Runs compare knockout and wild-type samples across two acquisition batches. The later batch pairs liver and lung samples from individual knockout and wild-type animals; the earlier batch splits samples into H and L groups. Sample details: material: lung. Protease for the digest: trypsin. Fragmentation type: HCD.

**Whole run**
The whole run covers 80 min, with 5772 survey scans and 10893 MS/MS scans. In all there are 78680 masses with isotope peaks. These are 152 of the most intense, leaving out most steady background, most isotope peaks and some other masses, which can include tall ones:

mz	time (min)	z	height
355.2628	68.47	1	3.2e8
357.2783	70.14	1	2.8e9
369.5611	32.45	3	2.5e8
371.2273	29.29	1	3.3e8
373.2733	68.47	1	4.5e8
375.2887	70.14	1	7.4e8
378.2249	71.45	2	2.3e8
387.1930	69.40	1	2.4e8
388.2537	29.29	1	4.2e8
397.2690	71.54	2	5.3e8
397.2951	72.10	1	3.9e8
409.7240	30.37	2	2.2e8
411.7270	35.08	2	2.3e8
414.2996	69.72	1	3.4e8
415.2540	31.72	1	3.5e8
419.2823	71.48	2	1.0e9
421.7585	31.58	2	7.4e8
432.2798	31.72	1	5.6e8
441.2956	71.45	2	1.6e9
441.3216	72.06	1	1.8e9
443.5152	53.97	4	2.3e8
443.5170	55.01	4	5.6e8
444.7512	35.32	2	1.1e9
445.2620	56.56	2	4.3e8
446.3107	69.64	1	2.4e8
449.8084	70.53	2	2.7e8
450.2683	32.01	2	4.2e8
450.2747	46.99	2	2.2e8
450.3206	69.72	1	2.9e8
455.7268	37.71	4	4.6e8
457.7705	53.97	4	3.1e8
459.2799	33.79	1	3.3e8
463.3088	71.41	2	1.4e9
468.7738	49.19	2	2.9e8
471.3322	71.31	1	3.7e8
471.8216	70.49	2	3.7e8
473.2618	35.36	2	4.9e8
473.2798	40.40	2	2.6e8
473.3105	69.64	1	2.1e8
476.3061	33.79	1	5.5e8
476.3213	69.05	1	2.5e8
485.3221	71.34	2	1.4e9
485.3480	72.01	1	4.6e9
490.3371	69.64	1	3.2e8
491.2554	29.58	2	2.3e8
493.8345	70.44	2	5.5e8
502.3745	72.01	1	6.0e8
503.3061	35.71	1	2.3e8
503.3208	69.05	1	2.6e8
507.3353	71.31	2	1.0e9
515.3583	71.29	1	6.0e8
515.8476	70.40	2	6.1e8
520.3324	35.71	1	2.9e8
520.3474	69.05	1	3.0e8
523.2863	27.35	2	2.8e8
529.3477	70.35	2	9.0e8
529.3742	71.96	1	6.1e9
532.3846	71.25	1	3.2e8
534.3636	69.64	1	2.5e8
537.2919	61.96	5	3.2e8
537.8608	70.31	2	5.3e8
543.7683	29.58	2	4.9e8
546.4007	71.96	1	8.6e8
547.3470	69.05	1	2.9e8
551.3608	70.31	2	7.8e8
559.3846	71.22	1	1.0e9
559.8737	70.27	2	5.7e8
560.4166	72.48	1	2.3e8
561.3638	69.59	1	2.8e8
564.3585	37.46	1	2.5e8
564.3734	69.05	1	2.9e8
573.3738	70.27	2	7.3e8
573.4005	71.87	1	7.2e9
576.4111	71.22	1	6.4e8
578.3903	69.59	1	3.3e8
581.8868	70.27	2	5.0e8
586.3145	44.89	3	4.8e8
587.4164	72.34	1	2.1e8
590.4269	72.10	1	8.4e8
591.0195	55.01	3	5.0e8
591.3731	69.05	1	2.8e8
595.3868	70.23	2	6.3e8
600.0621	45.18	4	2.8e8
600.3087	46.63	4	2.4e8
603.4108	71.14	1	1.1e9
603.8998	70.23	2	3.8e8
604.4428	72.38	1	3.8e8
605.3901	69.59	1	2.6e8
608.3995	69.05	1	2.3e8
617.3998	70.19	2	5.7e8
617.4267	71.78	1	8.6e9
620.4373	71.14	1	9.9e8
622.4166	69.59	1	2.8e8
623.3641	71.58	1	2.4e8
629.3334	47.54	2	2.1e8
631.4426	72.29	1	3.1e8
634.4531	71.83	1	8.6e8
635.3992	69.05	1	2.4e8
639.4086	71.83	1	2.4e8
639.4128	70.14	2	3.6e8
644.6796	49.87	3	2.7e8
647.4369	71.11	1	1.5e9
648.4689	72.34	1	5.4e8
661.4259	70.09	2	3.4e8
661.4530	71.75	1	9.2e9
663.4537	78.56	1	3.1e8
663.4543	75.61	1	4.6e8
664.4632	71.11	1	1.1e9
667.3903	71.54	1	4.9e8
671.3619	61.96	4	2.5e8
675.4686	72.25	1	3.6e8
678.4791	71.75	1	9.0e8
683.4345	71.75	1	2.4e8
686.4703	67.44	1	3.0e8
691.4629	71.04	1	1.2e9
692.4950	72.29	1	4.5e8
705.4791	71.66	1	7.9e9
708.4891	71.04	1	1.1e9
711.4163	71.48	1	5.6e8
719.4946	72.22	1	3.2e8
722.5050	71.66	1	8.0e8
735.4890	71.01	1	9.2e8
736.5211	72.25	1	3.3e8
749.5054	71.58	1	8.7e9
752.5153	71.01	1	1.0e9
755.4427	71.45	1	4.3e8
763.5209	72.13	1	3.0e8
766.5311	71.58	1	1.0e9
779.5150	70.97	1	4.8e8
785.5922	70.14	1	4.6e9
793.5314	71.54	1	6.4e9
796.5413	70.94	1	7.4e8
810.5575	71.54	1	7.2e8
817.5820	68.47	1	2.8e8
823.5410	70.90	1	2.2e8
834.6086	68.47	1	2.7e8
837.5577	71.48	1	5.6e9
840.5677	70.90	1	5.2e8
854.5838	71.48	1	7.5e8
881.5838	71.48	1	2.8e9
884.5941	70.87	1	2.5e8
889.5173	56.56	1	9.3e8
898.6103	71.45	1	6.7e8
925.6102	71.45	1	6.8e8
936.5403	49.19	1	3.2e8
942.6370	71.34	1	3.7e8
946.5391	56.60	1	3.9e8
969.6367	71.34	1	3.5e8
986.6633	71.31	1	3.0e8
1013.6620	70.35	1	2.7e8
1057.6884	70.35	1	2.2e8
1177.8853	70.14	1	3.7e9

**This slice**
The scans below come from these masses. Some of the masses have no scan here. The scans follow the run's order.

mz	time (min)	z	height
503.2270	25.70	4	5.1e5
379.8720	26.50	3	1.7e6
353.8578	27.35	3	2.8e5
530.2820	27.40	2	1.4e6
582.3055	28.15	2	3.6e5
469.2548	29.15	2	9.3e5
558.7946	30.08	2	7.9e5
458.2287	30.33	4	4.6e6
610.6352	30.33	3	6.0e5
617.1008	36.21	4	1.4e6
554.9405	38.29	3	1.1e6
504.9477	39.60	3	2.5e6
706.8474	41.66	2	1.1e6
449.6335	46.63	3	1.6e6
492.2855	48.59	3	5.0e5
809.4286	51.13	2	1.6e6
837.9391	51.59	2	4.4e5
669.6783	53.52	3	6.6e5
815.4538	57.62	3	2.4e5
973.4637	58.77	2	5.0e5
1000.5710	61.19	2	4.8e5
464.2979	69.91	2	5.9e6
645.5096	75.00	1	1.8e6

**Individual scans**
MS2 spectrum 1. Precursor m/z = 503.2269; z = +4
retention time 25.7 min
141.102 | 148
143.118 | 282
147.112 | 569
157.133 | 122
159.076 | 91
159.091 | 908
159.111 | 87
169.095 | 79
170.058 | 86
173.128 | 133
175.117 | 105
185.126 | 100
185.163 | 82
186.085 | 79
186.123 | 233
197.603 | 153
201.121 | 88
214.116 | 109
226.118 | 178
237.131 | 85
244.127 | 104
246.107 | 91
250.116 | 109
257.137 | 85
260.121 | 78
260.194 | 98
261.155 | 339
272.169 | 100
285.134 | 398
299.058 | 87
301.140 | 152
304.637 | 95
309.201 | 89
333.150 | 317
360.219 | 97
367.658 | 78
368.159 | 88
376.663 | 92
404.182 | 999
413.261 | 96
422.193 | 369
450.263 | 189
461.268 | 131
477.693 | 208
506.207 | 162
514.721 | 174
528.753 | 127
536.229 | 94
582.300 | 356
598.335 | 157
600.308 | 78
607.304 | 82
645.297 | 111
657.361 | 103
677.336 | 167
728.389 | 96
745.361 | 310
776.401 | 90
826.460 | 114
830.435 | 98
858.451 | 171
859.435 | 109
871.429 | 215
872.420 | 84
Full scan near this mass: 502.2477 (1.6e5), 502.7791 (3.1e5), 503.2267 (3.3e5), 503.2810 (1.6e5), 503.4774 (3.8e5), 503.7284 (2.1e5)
Suggested sequence: HFHWGSSDGQGSEHTVNK, confident, 99%
Identified fragments:
147.112 y_1+
159.091 imm W
173.128 int(TV-CO)
186.085 int(GQ)
186.123 int(VN-CO)
201.121 int(TV)
214.116 int(VN)
244.127 y_2-NH3+
257.137 a_2+
261.155 y_2+
285.134 b_2+
304.637 b_4++
333.150 b_5++
360.219 y_3+
367.658 b_6-H2O++
368.159 int(EHT)
376.663 b_6++
404.182 b_3-H2O+
422.193 b_3+
461.268 y_4+
477.693 b_8++
506.207 b_9++
528.753 y_10++
598.335 y_5+
871.429 y_8+

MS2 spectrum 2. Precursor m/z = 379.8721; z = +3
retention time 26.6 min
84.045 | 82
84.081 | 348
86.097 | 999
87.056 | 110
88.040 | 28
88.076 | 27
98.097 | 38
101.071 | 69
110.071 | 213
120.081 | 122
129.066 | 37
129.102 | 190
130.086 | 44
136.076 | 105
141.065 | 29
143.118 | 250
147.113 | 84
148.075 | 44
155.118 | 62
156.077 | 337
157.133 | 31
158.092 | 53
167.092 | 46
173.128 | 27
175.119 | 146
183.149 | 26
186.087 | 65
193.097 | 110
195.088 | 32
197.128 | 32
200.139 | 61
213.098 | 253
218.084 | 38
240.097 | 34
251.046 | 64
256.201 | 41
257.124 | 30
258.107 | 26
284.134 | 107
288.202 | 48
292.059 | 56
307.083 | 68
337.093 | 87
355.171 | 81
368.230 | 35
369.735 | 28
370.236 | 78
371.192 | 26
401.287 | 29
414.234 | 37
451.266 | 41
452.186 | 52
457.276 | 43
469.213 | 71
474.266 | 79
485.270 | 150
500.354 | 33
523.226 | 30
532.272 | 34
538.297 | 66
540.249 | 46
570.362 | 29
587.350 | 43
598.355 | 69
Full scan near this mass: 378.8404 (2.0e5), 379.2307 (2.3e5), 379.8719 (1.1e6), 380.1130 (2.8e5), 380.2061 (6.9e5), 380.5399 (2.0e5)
Suggested sequence: KVADALANAAGH, confident, 99%
Identified fragments:
84.081 imm K-NH3
86.097 imm L/I
87.056 imm N
88.040 imm D
101.071 int(AG-CO)
110.071 imm H
129.066 int(AG)
156.077 y_1+
158.092 int(AN-CO)
186.087 int(AN)
195.088 y_2-H2O+
213.098 y_2+
257.124 int(ANA)
258.107 int(ADA)
284.134 y_3+
355.171 y_4+
371.192 int(ADAL)
414.234 b_4+
452.186 y_5-NH3+
457.276 a_5+
469.213 y_5+
485.270 b_5+
523.226 y_6-NH3+
540.249 y_6+
570.362 a_6+
598.355 b_6+

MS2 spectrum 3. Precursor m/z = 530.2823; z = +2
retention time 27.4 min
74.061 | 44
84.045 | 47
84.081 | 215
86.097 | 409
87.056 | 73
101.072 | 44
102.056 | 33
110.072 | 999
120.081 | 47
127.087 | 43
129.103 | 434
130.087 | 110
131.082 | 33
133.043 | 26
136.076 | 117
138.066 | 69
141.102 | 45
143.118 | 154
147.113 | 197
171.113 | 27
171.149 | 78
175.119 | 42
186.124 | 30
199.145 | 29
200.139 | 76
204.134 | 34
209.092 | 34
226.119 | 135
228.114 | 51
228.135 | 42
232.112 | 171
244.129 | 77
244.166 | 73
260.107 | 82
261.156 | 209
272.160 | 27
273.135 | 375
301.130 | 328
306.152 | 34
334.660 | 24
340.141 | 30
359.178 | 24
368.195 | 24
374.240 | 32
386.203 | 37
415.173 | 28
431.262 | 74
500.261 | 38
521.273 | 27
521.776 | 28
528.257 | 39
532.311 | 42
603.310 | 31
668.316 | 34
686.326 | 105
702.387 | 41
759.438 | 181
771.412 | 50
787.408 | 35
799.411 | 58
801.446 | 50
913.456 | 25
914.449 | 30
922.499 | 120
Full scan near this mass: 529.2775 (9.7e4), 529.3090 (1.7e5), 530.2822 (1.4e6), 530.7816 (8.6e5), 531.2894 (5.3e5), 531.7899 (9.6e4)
Suggested sequence: HYGGLTGLNK, confident, 99%
Identified fragments:
74.061 imm T
84.081 imm K-NH3
86.097 imm L/I
87.056 imm N
110.072 imm H
129.103 y_1-H2O+
130.087 y_1-NH3+
136.076 imm Y
143.118 int(GL-CO)
147.113 y_1+
171.113 int(GL)
200.139 int(LN-CO)
228.135 int(LN)
244.129 y_2-NH3+
261.156 y_2+
272.160 int(GLT)
273.135 a_2+
301.130 b_2+
306.152 b_6-H2O++
334.660 b_7-H2O++
340.141 b_3-H2O+
374.240 y_3+
386.203 int(TGLN)
415.173 b_4+
431.262 y_4+
500.261 a_5+
521.273 precursor-H2O++
521.776 precursor-H2O++ isotope
528.257 b_5+
532.311 y_5+
668.316 b_7-H2O+
686.326 b_7+
759.438 y_8+
771.412 a_8+
799.411 b_8+
913.456 b_9+
922.499 y_9+

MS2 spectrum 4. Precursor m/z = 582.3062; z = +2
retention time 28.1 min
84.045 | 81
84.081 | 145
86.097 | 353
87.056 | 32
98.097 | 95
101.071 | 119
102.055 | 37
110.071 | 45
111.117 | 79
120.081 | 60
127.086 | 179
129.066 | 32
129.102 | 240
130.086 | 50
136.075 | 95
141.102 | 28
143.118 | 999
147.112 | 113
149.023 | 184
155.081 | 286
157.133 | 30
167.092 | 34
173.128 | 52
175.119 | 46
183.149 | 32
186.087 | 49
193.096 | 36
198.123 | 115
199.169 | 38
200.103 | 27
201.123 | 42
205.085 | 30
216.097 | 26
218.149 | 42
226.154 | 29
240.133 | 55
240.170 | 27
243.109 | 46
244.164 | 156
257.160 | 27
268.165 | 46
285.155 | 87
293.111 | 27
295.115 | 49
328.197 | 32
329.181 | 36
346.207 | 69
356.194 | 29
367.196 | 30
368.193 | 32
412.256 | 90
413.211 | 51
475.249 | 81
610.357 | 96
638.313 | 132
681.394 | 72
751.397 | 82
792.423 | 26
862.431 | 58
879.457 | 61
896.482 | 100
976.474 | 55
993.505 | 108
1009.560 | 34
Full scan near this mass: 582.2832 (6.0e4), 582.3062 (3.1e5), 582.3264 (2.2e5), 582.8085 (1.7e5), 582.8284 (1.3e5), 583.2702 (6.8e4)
Suggested sequence: [+57.0215]-INQLYEQAK, fairly confident, 90%
Identified fragments:
84.045 imm E-H2O
84.081 imm K-NH3
86.097 imm L/I
87.056 imm N
101.071 imm Q
102.055 imm E
129.102 y_1-H2O+
130.086 y_1-NH3+
136.075 imm Y
143.118 a_1+
147.112 y_1+
200.103 int(QA)
201.123 y_2-NH3+
218.149 y_2+
243.109 int(NQ)
257.160 a_2+
285.155 b_2+
293.111 int(YE)
328.197 y_3-H2O+
329.181 y_3-NH3+
346.207 y_3+
356.194 int(NQL)
367.196 y_6-H2O++
413.211 b_3+
475.249 y_4+
638.313 y_5+
751.397 y_6+
862.431 y_7-NH3+
879.457 y_7+
976.474 y_8-NH3+
993.505 y_8+

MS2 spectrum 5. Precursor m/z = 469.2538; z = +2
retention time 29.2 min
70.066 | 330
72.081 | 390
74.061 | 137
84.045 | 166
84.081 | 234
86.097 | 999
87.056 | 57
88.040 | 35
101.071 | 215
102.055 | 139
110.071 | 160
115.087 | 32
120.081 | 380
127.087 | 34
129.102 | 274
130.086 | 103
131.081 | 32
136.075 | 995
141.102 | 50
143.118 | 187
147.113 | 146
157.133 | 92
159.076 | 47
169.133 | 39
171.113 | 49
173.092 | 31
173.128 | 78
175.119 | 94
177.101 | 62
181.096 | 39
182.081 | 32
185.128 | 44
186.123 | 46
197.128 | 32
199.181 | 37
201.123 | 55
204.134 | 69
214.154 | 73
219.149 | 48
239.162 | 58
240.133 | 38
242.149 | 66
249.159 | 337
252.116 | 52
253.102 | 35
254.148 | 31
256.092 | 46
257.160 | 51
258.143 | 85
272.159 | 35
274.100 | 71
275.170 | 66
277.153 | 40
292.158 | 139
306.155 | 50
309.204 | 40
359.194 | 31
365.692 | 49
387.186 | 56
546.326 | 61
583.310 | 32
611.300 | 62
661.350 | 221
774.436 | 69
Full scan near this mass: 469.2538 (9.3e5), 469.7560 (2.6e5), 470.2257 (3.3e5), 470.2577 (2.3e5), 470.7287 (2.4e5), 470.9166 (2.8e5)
Suggested sequence: YLDSALQK, confident, 98%
Identified fragments:
84.045 imm Q-NH3
84.081 imm K-NH3
86.097 imm L/I
88.040 imm D
101.071 imm Q
129.102 y_1-H2O+
130.086 y_1-NH3+
136.075 imm Y
147.113 y_1+
249.159 a_2+
254.148 int(SAL-H2O)
257.160 y_2-H2O+
258.143 y_2-NH3+
272.159 int(SAL)
275.170 y_2+
277.153 b_2+
387.186 int(LDSA)
546.326 y_5+
661.350 y_6+
774.436 y_7+

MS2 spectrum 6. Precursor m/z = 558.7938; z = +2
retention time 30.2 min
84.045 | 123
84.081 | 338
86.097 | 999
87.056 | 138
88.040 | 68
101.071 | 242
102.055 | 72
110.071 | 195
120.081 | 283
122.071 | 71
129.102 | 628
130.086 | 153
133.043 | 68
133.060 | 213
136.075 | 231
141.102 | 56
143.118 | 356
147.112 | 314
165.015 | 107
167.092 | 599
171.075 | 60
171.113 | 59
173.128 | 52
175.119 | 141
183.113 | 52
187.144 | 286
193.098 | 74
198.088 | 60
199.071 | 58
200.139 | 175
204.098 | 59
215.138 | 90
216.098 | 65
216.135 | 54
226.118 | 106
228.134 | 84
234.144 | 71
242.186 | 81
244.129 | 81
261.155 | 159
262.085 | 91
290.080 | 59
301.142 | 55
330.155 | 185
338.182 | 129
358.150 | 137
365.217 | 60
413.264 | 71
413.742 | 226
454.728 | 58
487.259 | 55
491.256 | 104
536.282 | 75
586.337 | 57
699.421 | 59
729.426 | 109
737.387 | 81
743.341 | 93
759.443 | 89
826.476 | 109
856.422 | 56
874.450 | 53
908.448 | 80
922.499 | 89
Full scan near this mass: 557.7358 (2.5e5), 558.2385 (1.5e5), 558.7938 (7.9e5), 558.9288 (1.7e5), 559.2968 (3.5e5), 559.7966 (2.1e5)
Compared with scan 3, the neutral mass is about 57.02 Da heavier. The peaks in common include scan 3's y_1+, y_2+, y_8+ and y_9+. Moved by the same mass: that scan's b_2+ to 358.150, b_7+ to 743.341, b_8+ to 856.422.
Suggested sequence: [+57.0215]-HYGGLTGLNK, tentative, 55% / H[+57.0215]YGGLTGLNK, doubtful, 30%
Identified fragments under the best match:
84.081 imm K-NH3
86.097 imm L/I
87.056 imm N
110.071 imm H
129.102 y_1-H2O+
130.086 y_1-NH3+
136.075 imm Y
147.112 y_1+
167.092 a_1+
228.134 int(GGL)
244.129 y_2-NH3+
261.155 y_2+
330.155 a_2+
358.150 b_2+
743.341 b_7+
759.443 y_8+
856.422 b_8+
922.499 y_9+

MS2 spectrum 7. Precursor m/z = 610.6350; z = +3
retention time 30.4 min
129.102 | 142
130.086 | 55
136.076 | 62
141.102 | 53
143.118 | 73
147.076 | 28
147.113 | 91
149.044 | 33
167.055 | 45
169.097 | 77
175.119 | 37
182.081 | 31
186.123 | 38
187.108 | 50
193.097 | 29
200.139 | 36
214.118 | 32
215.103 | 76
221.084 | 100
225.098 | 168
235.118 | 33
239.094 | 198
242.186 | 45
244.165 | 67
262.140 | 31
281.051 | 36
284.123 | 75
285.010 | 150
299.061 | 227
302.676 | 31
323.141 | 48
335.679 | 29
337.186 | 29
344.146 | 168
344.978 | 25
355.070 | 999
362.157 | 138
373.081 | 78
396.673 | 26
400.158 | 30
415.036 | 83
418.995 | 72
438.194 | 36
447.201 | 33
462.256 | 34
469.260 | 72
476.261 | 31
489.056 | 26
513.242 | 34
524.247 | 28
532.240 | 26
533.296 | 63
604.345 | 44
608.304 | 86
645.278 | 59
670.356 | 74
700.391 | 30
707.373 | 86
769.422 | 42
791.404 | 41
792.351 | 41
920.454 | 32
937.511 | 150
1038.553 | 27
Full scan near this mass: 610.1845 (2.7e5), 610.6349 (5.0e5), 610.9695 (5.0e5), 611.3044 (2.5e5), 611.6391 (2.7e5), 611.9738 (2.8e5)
Suggested sequence: SHHPADFTPAVHASLDK, confident, 99%
Identified fragments:
129.102 y_1-H2O+
130.086 y_1-NH3+
147.113 y_1+
225.098 b_2+
262.140 y_2+
284.123 int(PAD)
323.141 b_6++
335.679 y_6++
344.146 b_3-H2O+
362.157 b_3+
396.673 b_7++
438.194 b_8-H2O++
447.201 b_8++
462.256 y_4+
469.260 y_9++
476.261 int(PAVHA)
532.240 int(PADFT)
533.296 y_5+
645.278 b_6+
670.356 y_6+
769.422 y_7+
792.351 b_7+
937.511 y_9+
1038.553 y_10+

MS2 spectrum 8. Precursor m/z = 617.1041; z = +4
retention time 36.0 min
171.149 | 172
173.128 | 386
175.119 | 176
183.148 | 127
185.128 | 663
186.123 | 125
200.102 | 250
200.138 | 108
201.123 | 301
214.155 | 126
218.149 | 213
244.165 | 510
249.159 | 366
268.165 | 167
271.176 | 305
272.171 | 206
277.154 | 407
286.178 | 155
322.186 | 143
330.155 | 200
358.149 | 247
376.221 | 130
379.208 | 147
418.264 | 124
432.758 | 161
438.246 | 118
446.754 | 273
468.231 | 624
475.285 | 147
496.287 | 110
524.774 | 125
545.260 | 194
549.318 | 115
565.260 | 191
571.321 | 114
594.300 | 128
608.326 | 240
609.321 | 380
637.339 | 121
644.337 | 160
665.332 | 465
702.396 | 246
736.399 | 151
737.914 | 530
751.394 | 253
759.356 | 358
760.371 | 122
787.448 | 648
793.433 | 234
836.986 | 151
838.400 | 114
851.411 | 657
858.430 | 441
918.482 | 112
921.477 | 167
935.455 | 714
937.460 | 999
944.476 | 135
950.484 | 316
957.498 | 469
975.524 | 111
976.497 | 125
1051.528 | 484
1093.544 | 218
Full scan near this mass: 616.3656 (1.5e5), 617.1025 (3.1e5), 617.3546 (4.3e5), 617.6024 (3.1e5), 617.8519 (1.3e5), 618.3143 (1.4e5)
Suggested sequence: [+57.0215]-ALHASGAKVVAVTRTNSDLVSLAK, doubtful, 20% / ALH[+57.0215]ASGAKVVAVTRTNSDLVSLAK, doubtful, 15% / anything else, leaning, 65%
Identified fragments under the best match:
200.138 y_2-H2O+
201.123 y_2-NH3+
214.155 a_2+
218.149 y_2+
322.186 int(LHA)
379.208 b_3+
418.264 y_4+
438.246 b_9-NH3++
446.754 b_9++
496.287 b_10++
594.300 b_6+
637.339 a_7+
644.337 y_12-NH3++
665.332 b_7+
702.396 y_13++
737.914 y_14++
787.448 y_15++
793.433 b_8+
836.986 y_16++
918.482 b_18++

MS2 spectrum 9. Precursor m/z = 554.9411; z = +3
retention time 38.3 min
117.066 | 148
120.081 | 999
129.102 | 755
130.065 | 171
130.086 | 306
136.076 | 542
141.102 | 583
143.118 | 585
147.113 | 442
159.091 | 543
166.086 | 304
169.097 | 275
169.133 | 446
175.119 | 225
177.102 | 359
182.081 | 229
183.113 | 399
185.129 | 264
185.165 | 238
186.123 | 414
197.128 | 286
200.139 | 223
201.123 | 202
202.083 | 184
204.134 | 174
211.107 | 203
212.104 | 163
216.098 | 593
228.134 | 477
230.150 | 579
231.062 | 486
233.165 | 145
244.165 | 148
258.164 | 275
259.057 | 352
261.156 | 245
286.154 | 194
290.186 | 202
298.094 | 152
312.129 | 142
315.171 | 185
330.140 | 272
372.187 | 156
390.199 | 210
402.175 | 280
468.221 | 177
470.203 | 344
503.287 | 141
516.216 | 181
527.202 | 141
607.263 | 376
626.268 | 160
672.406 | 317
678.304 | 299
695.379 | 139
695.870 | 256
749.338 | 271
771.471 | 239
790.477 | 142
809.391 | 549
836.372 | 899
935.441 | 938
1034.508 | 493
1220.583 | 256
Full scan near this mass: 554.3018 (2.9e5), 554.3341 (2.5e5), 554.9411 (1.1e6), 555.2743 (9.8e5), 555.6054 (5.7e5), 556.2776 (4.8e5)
Suggested sequence: INSQWVVSAAHC[+57.0215]YK, confident, 99%
Identified fragments:
129.102 y_1-H2O+
130.086 y_1-NH3+
136.076 imm Y
147.113 y_1+
159.091 imm W
200.139 a_2+
211.107 b_2-NH3+
228.134 b_2+
312.129 int(NSQ-H2O)
315.171 b_3+
330.140 int(NSQ)
402.175 int(SQW)
468.221 y_8++
470.203 y_3+
516.216 int(NSQW)
607.263 y_4+
678.304 y_5+
749.338 y_6+
836.372 y_7+
935.441 y_8+
1034.508 y_9+
1220.583 y_10+

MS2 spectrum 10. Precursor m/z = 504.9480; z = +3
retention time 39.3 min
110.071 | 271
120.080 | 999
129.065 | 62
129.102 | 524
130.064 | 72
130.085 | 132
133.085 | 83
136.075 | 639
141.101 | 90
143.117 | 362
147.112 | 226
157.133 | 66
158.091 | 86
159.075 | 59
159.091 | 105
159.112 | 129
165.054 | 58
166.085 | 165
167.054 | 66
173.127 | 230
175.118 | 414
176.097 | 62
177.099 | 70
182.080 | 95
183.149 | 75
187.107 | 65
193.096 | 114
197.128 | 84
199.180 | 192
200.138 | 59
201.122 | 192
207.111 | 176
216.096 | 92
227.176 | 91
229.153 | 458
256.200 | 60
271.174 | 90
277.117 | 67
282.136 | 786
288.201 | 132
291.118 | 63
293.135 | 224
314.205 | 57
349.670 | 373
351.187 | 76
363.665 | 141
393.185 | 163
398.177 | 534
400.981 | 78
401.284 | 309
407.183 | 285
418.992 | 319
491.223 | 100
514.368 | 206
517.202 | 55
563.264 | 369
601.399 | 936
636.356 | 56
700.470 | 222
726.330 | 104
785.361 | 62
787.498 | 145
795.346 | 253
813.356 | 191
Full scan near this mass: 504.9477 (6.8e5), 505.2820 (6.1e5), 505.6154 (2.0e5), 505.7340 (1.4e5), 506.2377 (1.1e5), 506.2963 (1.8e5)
Suggested sequence: [+57.0215]-RHPDYSVSLLLR, tentative, 60% / RH[+57.0215]PDYSVSLLLR, doubtful, 15% / anything else, doubtful, 25%
Identified fragments under the best match:
110.071 imm H
136.075 imm Y
158.091 y_1-NH3+
159.112 int(SV-CO)
173.127 int(SL-CO)
175.118 y_1+
176.097 b_2++
187.107 int(SV)
199.180 int(LL-CO)
201.122 int(SL)
227.176 int(LL)
271.174 y_2-NH3+
282.136 b_4++
288.201 y_2+
314.205 int(SLL)
351.187 b_2+
363.665 b_5++
398.177 b_6-H2O++
401.284 y_3+
407.183 b_6++
491.223 b_8-H2O++
514.368 y_4+
563.264 b_4+
601.399 y_5+
700.470 y_6+
726.330 b_5+
785.361 a_6+
787.498 y_7+
795.346 b_6-H2O+
813.356 b_6+

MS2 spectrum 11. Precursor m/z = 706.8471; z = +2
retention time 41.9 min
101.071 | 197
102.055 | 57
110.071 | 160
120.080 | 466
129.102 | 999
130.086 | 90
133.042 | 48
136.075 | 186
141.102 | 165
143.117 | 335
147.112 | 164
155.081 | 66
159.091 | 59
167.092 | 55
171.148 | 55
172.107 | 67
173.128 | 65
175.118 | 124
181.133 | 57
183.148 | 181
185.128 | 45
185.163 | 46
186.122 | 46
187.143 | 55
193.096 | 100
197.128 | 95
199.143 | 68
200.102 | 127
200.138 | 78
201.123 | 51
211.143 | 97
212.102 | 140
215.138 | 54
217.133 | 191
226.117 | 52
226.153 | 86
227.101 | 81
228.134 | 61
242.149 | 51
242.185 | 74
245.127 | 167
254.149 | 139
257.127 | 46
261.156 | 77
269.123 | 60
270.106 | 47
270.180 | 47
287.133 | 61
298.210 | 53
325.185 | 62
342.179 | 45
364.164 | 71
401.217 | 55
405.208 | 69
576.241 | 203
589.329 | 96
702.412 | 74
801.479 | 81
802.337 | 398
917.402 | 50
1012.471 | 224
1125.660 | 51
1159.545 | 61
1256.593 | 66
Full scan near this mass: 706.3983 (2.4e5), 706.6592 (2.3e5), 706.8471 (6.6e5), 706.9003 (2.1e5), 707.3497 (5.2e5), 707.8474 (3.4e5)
Suggested sequence: [+57.0215]-VPFPIPEPDGC[+57.0215]K, fairly confident, 85% / anything else, doubtful, 15%
Identified fragments:
102.055 imm E
120.080 imm F
129.102 a_1+
130.086 y_1-NH3+
133.042 imm C(cam)
147.112 y_1+
183.148 int(PI-CO)
211.143 int(PI)
217.133 int(PF-CO)
226.153 a_2+
227.101 int(PE)
245.127 int(PF)
254.149 b_2+
270.106 int(PDG)
342.179 int(PFP)
364.164 y_3+
401.217 b_3+
576.241 y_5+
802.337 y_7+
1012.471 y_9+
1159.545 y_10+
1256.593 y_11+

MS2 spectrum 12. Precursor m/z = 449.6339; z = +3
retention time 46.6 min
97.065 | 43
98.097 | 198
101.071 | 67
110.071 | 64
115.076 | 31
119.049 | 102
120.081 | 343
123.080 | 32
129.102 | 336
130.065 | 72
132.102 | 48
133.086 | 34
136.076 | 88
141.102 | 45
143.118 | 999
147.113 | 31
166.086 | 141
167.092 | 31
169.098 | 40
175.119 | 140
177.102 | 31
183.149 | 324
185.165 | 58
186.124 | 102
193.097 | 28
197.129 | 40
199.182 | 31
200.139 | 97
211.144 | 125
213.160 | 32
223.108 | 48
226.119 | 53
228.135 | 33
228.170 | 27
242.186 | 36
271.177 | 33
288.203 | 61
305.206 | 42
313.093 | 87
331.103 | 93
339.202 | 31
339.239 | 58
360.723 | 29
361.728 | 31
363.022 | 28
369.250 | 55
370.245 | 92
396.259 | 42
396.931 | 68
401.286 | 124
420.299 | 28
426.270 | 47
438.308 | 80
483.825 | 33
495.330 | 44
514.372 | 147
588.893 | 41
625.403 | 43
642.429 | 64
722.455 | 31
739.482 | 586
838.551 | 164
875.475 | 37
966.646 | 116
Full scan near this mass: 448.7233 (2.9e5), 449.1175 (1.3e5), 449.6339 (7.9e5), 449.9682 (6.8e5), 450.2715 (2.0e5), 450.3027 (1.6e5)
Suggested sequence: [+57.0215]-IPIKVPQLILR, leaning, 70% / anything else, doubtful, 30%
Identified fragments:
101.071 imm Q
143.118 a_1+
175.119 y_1+
183.149 int(PI-CO)
197.129 int(VP)
211.144 int(PI)
226.119 int(PQ)
228.170 int(KV)
242.186 int(IK)
271.177 y_2-NH3+
288.203 y_2+
339.202 int(PQL)
339.239 int(PIK)
361.728 y_6-NH3++
370.245 y_6++
401.286 y_3+
438.308 int(PIKV)
483.825 y_8++
514.372 y_4+
588.893 y_10++
625.403 y_5-NH3+
642.429 y_5+
722.455 y_6-NH3+
739.482 y_6+
838.551 y_7+
966.646 y_8+

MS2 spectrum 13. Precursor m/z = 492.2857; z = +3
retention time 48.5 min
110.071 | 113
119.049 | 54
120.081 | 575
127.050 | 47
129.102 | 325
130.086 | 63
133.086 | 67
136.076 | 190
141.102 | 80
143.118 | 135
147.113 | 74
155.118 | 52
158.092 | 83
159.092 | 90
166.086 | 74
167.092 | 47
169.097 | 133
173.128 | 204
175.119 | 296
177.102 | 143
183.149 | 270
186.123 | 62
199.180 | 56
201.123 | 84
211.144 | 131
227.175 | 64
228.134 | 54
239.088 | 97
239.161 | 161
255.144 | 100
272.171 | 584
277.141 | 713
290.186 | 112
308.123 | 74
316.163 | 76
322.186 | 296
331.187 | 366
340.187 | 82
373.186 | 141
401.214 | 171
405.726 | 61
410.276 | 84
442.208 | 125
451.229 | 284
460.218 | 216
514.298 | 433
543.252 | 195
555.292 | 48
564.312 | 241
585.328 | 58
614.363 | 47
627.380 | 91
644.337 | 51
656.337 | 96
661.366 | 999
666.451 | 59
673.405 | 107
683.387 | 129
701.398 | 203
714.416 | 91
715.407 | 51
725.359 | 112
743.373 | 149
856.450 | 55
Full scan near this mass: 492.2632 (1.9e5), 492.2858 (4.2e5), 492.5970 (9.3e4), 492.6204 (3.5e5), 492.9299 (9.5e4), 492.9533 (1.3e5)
Suggested sequence: KIPAFGSIPIEFR, confident, 99%
Identified fragments:
120.081 imm F
158.092 y_1-NH3+
175.119 y_1+
316.163 int(PAF)
322.186 y_2+
331.187 y_5++
340.187 int(PIE)
373.186 int(PAFG)
410.276 b_4+
451.229 y_3+
460.218 int(PAFGS)
564.312 y_4+
614.363 b_6+
644.337 y_5-NH3+
661.366 y_5+
673.405 a_7+
683.387 b_7-H2O+
701.398 b_7+

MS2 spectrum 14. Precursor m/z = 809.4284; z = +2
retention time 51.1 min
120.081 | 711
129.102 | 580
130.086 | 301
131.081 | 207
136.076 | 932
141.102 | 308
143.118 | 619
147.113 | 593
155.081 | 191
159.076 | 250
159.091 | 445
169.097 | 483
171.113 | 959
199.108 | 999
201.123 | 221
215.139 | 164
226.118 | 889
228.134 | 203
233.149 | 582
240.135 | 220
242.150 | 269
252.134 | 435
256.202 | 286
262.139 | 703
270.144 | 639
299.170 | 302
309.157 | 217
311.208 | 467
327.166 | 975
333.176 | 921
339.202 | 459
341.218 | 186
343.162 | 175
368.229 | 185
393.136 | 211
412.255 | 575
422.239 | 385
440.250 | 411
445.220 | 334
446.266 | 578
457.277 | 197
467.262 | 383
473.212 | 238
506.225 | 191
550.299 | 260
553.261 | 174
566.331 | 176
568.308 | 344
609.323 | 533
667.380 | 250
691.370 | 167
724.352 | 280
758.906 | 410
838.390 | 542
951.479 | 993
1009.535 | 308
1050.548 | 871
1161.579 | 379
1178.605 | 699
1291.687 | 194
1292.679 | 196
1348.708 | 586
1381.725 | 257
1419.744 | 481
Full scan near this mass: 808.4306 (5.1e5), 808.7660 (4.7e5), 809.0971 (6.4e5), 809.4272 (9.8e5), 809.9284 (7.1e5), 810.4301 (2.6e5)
Suggested sequence: TPAGLQVLNDYLADK, confident, 99%
Identified fragments:
129.102 y_1-H2O+
130.086 y_1-NH3+
136.076 imm Y
141.102 int(PA-CO)
147.113 y_1+
169.097 int(PA)
171.113 a_2+
199.108 b_2+
226.118 int(PAG)
228.134 int(QV)
242.150 a_3+
252.134 b_3-H2O+
262.139 y_2+
270.144 b_3+
299.170 a_4+
309.157 b_4-H2O+
327.166 b_4+
333.176 y_3+
339.202 int(PAGL)
341.218 int(LQV)
343.162 int(LND)
412.255 a_5+
422.239 b_5-H2O+
440.250 b_5+
446.266 y_4+
467.262 int(PAGLQ)
506.225 int(LNDY)
550.299 b_6-H2O+
566.331 int(PAGLQV)
568.308 b_6+
609.323 y_5+
667.380 b_7+
724.352 y_6+
758.906 y_14++
838.390 y_7+
951.479 y_8+
1009.535 b_10+
1050.548 y_9+
1161.579 y_10-NH3+
1178.605 y_10+
1291.687 y_11+
1292.679 y_11+ isotope
1348.708 y_12+
1419.744 y_13+

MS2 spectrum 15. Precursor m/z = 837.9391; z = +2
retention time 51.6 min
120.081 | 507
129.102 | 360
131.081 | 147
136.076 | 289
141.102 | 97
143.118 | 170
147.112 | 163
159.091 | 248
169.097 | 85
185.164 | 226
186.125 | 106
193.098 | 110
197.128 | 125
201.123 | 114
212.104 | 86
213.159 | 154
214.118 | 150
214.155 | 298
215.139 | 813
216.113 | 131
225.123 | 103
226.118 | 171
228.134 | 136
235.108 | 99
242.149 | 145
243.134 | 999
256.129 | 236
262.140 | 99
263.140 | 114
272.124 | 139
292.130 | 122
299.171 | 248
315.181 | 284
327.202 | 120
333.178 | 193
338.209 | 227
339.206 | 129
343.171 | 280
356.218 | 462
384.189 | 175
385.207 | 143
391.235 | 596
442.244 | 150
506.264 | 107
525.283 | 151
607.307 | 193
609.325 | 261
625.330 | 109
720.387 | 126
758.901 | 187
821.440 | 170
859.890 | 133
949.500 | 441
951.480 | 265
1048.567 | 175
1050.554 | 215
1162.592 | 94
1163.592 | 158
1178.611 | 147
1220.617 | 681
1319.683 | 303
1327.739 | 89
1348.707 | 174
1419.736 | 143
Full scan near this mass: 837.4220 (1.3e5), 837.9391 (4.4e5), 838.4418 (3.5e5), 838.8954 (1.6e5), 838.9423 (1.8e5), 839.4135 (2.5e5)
Relative to scan 14, the neutral mass is about 57.02 Da heavier. Recurring here: that scan's y_3+, y_5+, y_8+, y_9+, y_10+, y_12+, y_13+ and y_14++. Moved by the same mass: that scan's b_2+ to 256.129, b_4+ to 384.189, b_6+ to 625.330.
Suggested sequence: [+57.0215]-TPAGLQVLNDYLADK, fairly confident, 85% / anything else, doubtful, 15%
Identified fragments:
129.102 y_1-H2O+
131.081 a_1+
136.076 imm Y
147.112 y_1+
226.118 int(PAG)
228.134 a_2+
242.149 int(AGL)
256.129 b_2+
262.140 y_2+
299.171 a_3+
327.202 int(VLN)
333.178 y_3+
384.189 b_4+
609.325 y_5+
625.330 b_6+
758.901 y_14++
951.480 y_8+
1050.554 y_9+
1178.611 y_10+
1348.707 y_12+
1419.736 y_13+

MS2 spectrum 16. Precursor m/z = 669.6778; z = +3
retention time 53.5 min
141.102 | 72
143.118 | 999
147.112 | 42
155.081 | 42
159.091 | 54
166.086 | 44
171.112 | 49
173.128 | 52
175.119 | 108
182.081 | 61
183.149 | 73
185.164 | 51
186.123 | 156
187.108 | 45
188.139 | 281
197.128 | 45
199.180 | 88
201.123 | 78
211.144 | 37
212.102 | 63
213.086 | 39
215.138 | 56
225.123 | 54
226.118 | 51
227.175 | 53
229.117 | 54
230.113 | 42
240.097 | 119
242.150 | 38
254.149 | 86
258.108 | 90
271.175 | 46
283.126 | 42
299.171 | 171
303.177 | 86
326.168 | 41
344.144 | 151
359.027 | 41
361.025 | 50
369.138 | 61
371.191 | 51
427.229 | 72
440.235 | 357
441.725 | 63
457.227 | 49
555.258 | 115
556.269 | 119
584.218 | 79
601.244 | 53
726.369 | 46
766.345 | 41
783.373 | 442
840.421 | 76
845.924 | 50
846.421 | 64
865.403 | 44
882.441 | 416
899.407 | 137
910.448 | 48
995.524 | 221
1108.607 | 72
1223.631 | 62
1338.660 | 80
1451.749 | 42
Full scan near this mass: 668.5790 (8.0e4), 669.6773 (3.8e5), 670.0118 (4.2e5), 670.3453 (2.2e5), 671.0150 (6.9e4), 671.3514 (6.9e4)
Suggested sequence: [+57.0215]-LQQELDDLLVDLDHQR, fairly confident, 90%
Identified fragments:
143.118 a_1+
171.112 b_1+
175.119 y_1+
199.180 int(LL-CO)
201.123 int(LD-CO)
227.175 int(LL)
229.117 int(LD)
230.113 int(QE-CO)
240.097 int(QE-H2O)
258.108 int(QE)
271.175 a_2+
299.171 b_2+
303.177 y_2+
344.144 int(LDD)
371.191 int(QEL)
427.229 b_3+
440.235 y_3+
441.725 y_7++
457.227 int(LDDL)
555.258 y_4+
556.269 b_4+
726.369 y_12++
766.345 y_6-NH3+
783.373 y_6+
845.924 y_14-H2O++
846.421 y_14-NH3++
882.441 y_7+
899.407 b_7+
910.448 y_15-NH3++
995.524 y_8+
1108.607 y_9+
1223.631 y_10+
1338.660 y_11+
1451.749 y_12+

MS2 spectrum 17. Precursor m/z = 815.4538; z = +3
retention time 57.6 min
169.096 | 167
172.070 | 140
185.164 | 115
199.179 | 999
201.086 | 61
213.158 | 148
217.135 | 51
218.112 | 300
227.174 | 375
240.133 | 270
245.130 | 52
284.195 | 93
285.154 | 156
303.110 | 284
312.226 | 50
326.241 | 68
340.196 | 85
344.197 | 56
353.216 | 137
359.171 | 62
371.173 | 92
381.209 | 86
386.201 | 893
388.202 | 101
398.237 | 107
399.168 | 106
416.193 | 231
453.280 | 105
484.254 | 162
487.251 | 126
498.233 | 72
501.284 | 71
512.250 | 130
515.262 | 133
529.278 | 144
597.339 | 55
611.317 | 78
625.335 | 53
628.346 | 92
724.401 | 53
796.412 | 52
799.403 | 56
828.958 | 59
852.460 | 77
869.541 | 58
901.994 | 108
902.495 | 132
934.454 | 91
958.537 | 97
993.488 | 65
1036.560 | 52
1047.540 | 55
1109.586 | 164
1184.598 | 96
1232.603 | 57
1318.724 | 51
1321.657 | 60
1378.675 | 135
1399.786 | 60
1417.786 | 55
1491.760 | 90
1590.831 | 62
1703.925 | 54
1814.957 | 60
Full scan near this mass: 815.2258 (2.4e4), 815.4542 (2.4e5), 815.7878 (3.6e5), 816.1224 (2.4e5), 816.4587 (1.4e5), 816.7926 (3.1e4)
Suggested sequence: LLGNMIVIVLGHHLGKDFTPAAQ, confident, 99%
Identified fragments:
169.096 int(PA)
172.070 int(GN)
185.164 int(IV-CO)
199.179 a_2+
201.086 y_2-NH3+
213.158 int(IV)
217.135 int(MI-CO)
218.112 y_2+
227.174 b_2+
240.133 int(PAA)
245.130 int(MI)
284.195 b_3+
285.154 int(LGN)
303.110 int(GNM)
312.226 int(VIV)
326.241 int(IVI)
344.197 int(MIV)
359.171 int(NMI)
381.209 b_4-NH3+
386.201 y_4+
398.237 b_4+
416.193 int(LGNM)
487.251 y_5+
501.284 a_5+
512.250 b_5-NH3+
529.278 b_5+
625.335 b_6-NH3+
724.401 b_7-NH3+
852.460 y_16++
901.994 y_17++
902.495 y_17++ isotope
934.454 y_9+
958.537 y_18++
1047.540 y_10+
1109.586 y_21++
1184.598 y_11+
1321.657 y_12+
1378.675 y_13+
1491.760 y_14+
1590.831 y_15+
1703.925 y_16+

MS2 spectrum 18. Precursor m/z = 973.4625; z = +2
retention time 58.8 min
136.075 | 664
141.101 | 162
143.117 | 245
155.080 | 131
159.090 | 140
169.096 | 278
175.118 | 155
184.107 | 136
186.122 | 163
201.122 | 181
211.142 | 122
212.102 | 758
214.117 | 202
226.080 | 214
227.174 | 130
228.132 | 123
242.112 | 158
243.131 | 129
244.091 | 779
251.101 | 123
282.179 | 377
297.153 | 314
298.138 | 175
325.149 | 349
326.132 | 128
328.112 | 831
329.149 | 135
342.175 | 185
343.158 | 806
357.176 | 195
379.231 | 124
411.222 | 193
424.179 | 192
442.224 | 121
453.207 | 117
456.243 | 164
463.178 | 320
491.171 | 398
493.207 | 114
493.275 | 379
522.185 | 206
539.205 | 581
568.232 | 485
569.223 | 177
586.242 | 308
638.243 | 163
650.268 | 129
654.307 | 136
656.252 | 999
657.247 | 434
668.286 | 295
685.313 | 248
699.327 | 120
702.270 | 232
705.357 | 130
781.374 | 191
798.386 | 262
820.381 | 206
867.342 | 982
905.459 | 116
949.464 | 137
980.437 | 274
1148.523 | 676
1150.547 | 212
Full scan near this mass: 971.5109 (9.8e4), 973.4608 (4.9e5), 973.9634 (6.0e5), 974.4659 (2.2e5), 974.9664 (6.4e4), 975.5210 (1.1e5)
Suggested sequence: ENVQDVLPALPNPDDYF, confident, 99%
Identified fragments:
136.075 imm Y
141.101 int(PA-CO)
169.096 int(PA)
184.107 int(PN-CO)
186.122 int(NV-CO)
211.142 int(LP)
212.102 int(PN)
214.117 int(NV)
226.080 b_2-H2O+
228.132 int(VQ)
244.091 b_2+
282.179 int(LPA)
325.149 b_3-H2O+
326.132 b_3-NH3+
328.112 int(PDD)
329.149 y_2+
342.175 int(NVQ)
343.158 b_3+
379.231 int(PALP)
424.179 int(PNPD)
442.224 int(VQDV)
453.207 b_4-H2O+
456.243 int(QDVL)
491.171 int(PDDY)
493.275 int(PALPN)
539.205 int(PNPDD)
568.232 b_5-H2O+
569.223 b_5-NH3+
586.242 b_5+
638.243 y_5-H2O+
656.252 y_5+
668.286 b_6-NH3+
685.313 b_6+
702.270 int(PNPDDY)
781.374 b_7-NH3+
798.386 b_7+
867.342 y_7+
949.464 b_9-NH3+
980.437 y_8+
1148.523 y_10+

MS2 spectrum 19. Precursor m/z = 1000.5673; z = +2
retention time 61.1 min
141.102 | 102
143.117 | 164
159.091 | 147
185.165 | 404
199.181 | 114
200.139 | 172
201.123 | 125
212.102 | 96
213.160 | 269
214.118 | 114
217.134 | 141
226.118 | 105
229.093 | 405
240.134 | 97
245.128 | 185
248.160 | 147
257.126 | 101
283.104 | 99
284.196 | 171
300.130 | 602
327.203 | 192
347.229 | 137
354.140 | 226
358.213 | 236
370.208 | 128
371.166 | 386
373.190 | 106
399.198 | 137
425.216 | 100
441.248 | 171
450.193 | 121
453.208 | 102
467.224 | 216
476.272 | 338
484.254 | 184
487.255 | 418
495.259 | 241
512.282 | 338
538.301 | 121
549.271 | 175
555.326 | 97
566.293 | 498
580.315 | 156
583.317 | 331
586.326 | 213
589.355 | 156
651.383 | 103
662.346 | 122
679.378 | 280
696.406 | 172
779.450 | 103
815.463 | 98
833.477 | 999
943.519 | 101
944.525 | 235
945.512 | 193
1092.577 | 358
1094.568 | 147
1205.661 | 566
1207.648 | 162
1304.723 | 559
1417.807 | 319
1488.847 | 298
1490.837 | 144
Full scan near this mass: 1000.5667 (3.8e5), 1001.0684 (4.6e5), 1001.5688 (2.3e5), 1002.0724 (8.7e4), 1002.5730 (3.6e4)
Suggested sequence: LVNNAALVIMQPFLEVTK, confident, 99%
Identified fragments:
185.165 a_2+
201.123 int(VT)
213.160 b_2+
214.118 int(VN)
217.134 int(PF-CO)
226.118 int(QP)
229.093 int(NN)
245.128 int(PF)
248.160 y_2+
257.126 int(NAA)
284.196 int(ALV)
300.130 int(NNA)
327.203 b_3+
347.229 y_3+
358.213 int(PFL)
370.208 int(NAAL)
371.166 int(NNAA)
373.190 int(IMQ)
399.198 int(VNNA)
441.248 b_4+
476.272 y_4+
487.255 int(PFLE)
495.259 b_5-NH3+
512.282 b_5+
555.326 a_6+
566.293 b_6-NH3+
583.317 b_6+
586.326 int(PFLEV)
589.355 y_5+
679.378 b_7-NH3+
696.406 b_7+
815.463 y_7-H2O+
833.477 y_7+
943.519 y_8-H2O+
1092.577 y_9+
1205.661 y_10+
1304.723 y_11+
1417.807 y_12+
1488.847 y_13+

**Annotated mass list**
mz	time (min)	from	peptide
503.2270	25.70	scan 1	HFHWGSSDGQGSEHTVNK
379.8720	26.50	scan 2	KVADALANAAGH
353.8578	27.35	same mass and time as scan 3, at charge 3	HYGGLTGLNK
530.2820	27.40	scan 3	HYGGLTGLNK
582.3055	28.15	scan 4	[+57.0215]-INQLYEQAK
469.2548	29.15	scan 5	YLDSALQK
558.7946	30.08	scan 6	[+57.0215]-HYGGLTGLNK (site uncertain)
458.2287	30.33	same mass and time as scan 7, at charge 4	SHHPADFTPAVHASLDK
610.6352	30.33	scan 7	SHHPADFTPAVHASLDK
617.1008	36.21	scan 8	[+57.0215]-ALHASGAKVVAVTRTNSDLVSLAK (only a guess)
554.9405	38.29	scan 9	INSQWVVSAAHC[+57.0215]YK
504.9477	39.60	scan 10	[+57.0215]-RHPDYSVSLLLR (uncertain)
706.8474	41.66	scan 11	[+57.0215]-VPFPIPEPDGC[+57.0215]K
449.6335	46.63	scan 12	[+57.0215]-IPIKVPQLILR (uncertain)
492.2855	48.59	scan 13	KIPAFGSIPIEFR
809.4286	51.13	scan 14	TPAGLQVLNDYLADK
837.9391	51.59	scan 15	[+57.0215]-TPAGLQVLNDYLADK
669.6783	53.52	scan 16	[+57.0215]-LQQELDDLLVDLDHQR
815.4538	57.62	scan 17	LLGNMIVIVLGHHLGKDFTPAAQ
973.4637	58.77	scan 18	ENVQDVLPALPNPDDYF
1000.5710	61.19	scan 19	LVNNAALVIMQPFLEVTK
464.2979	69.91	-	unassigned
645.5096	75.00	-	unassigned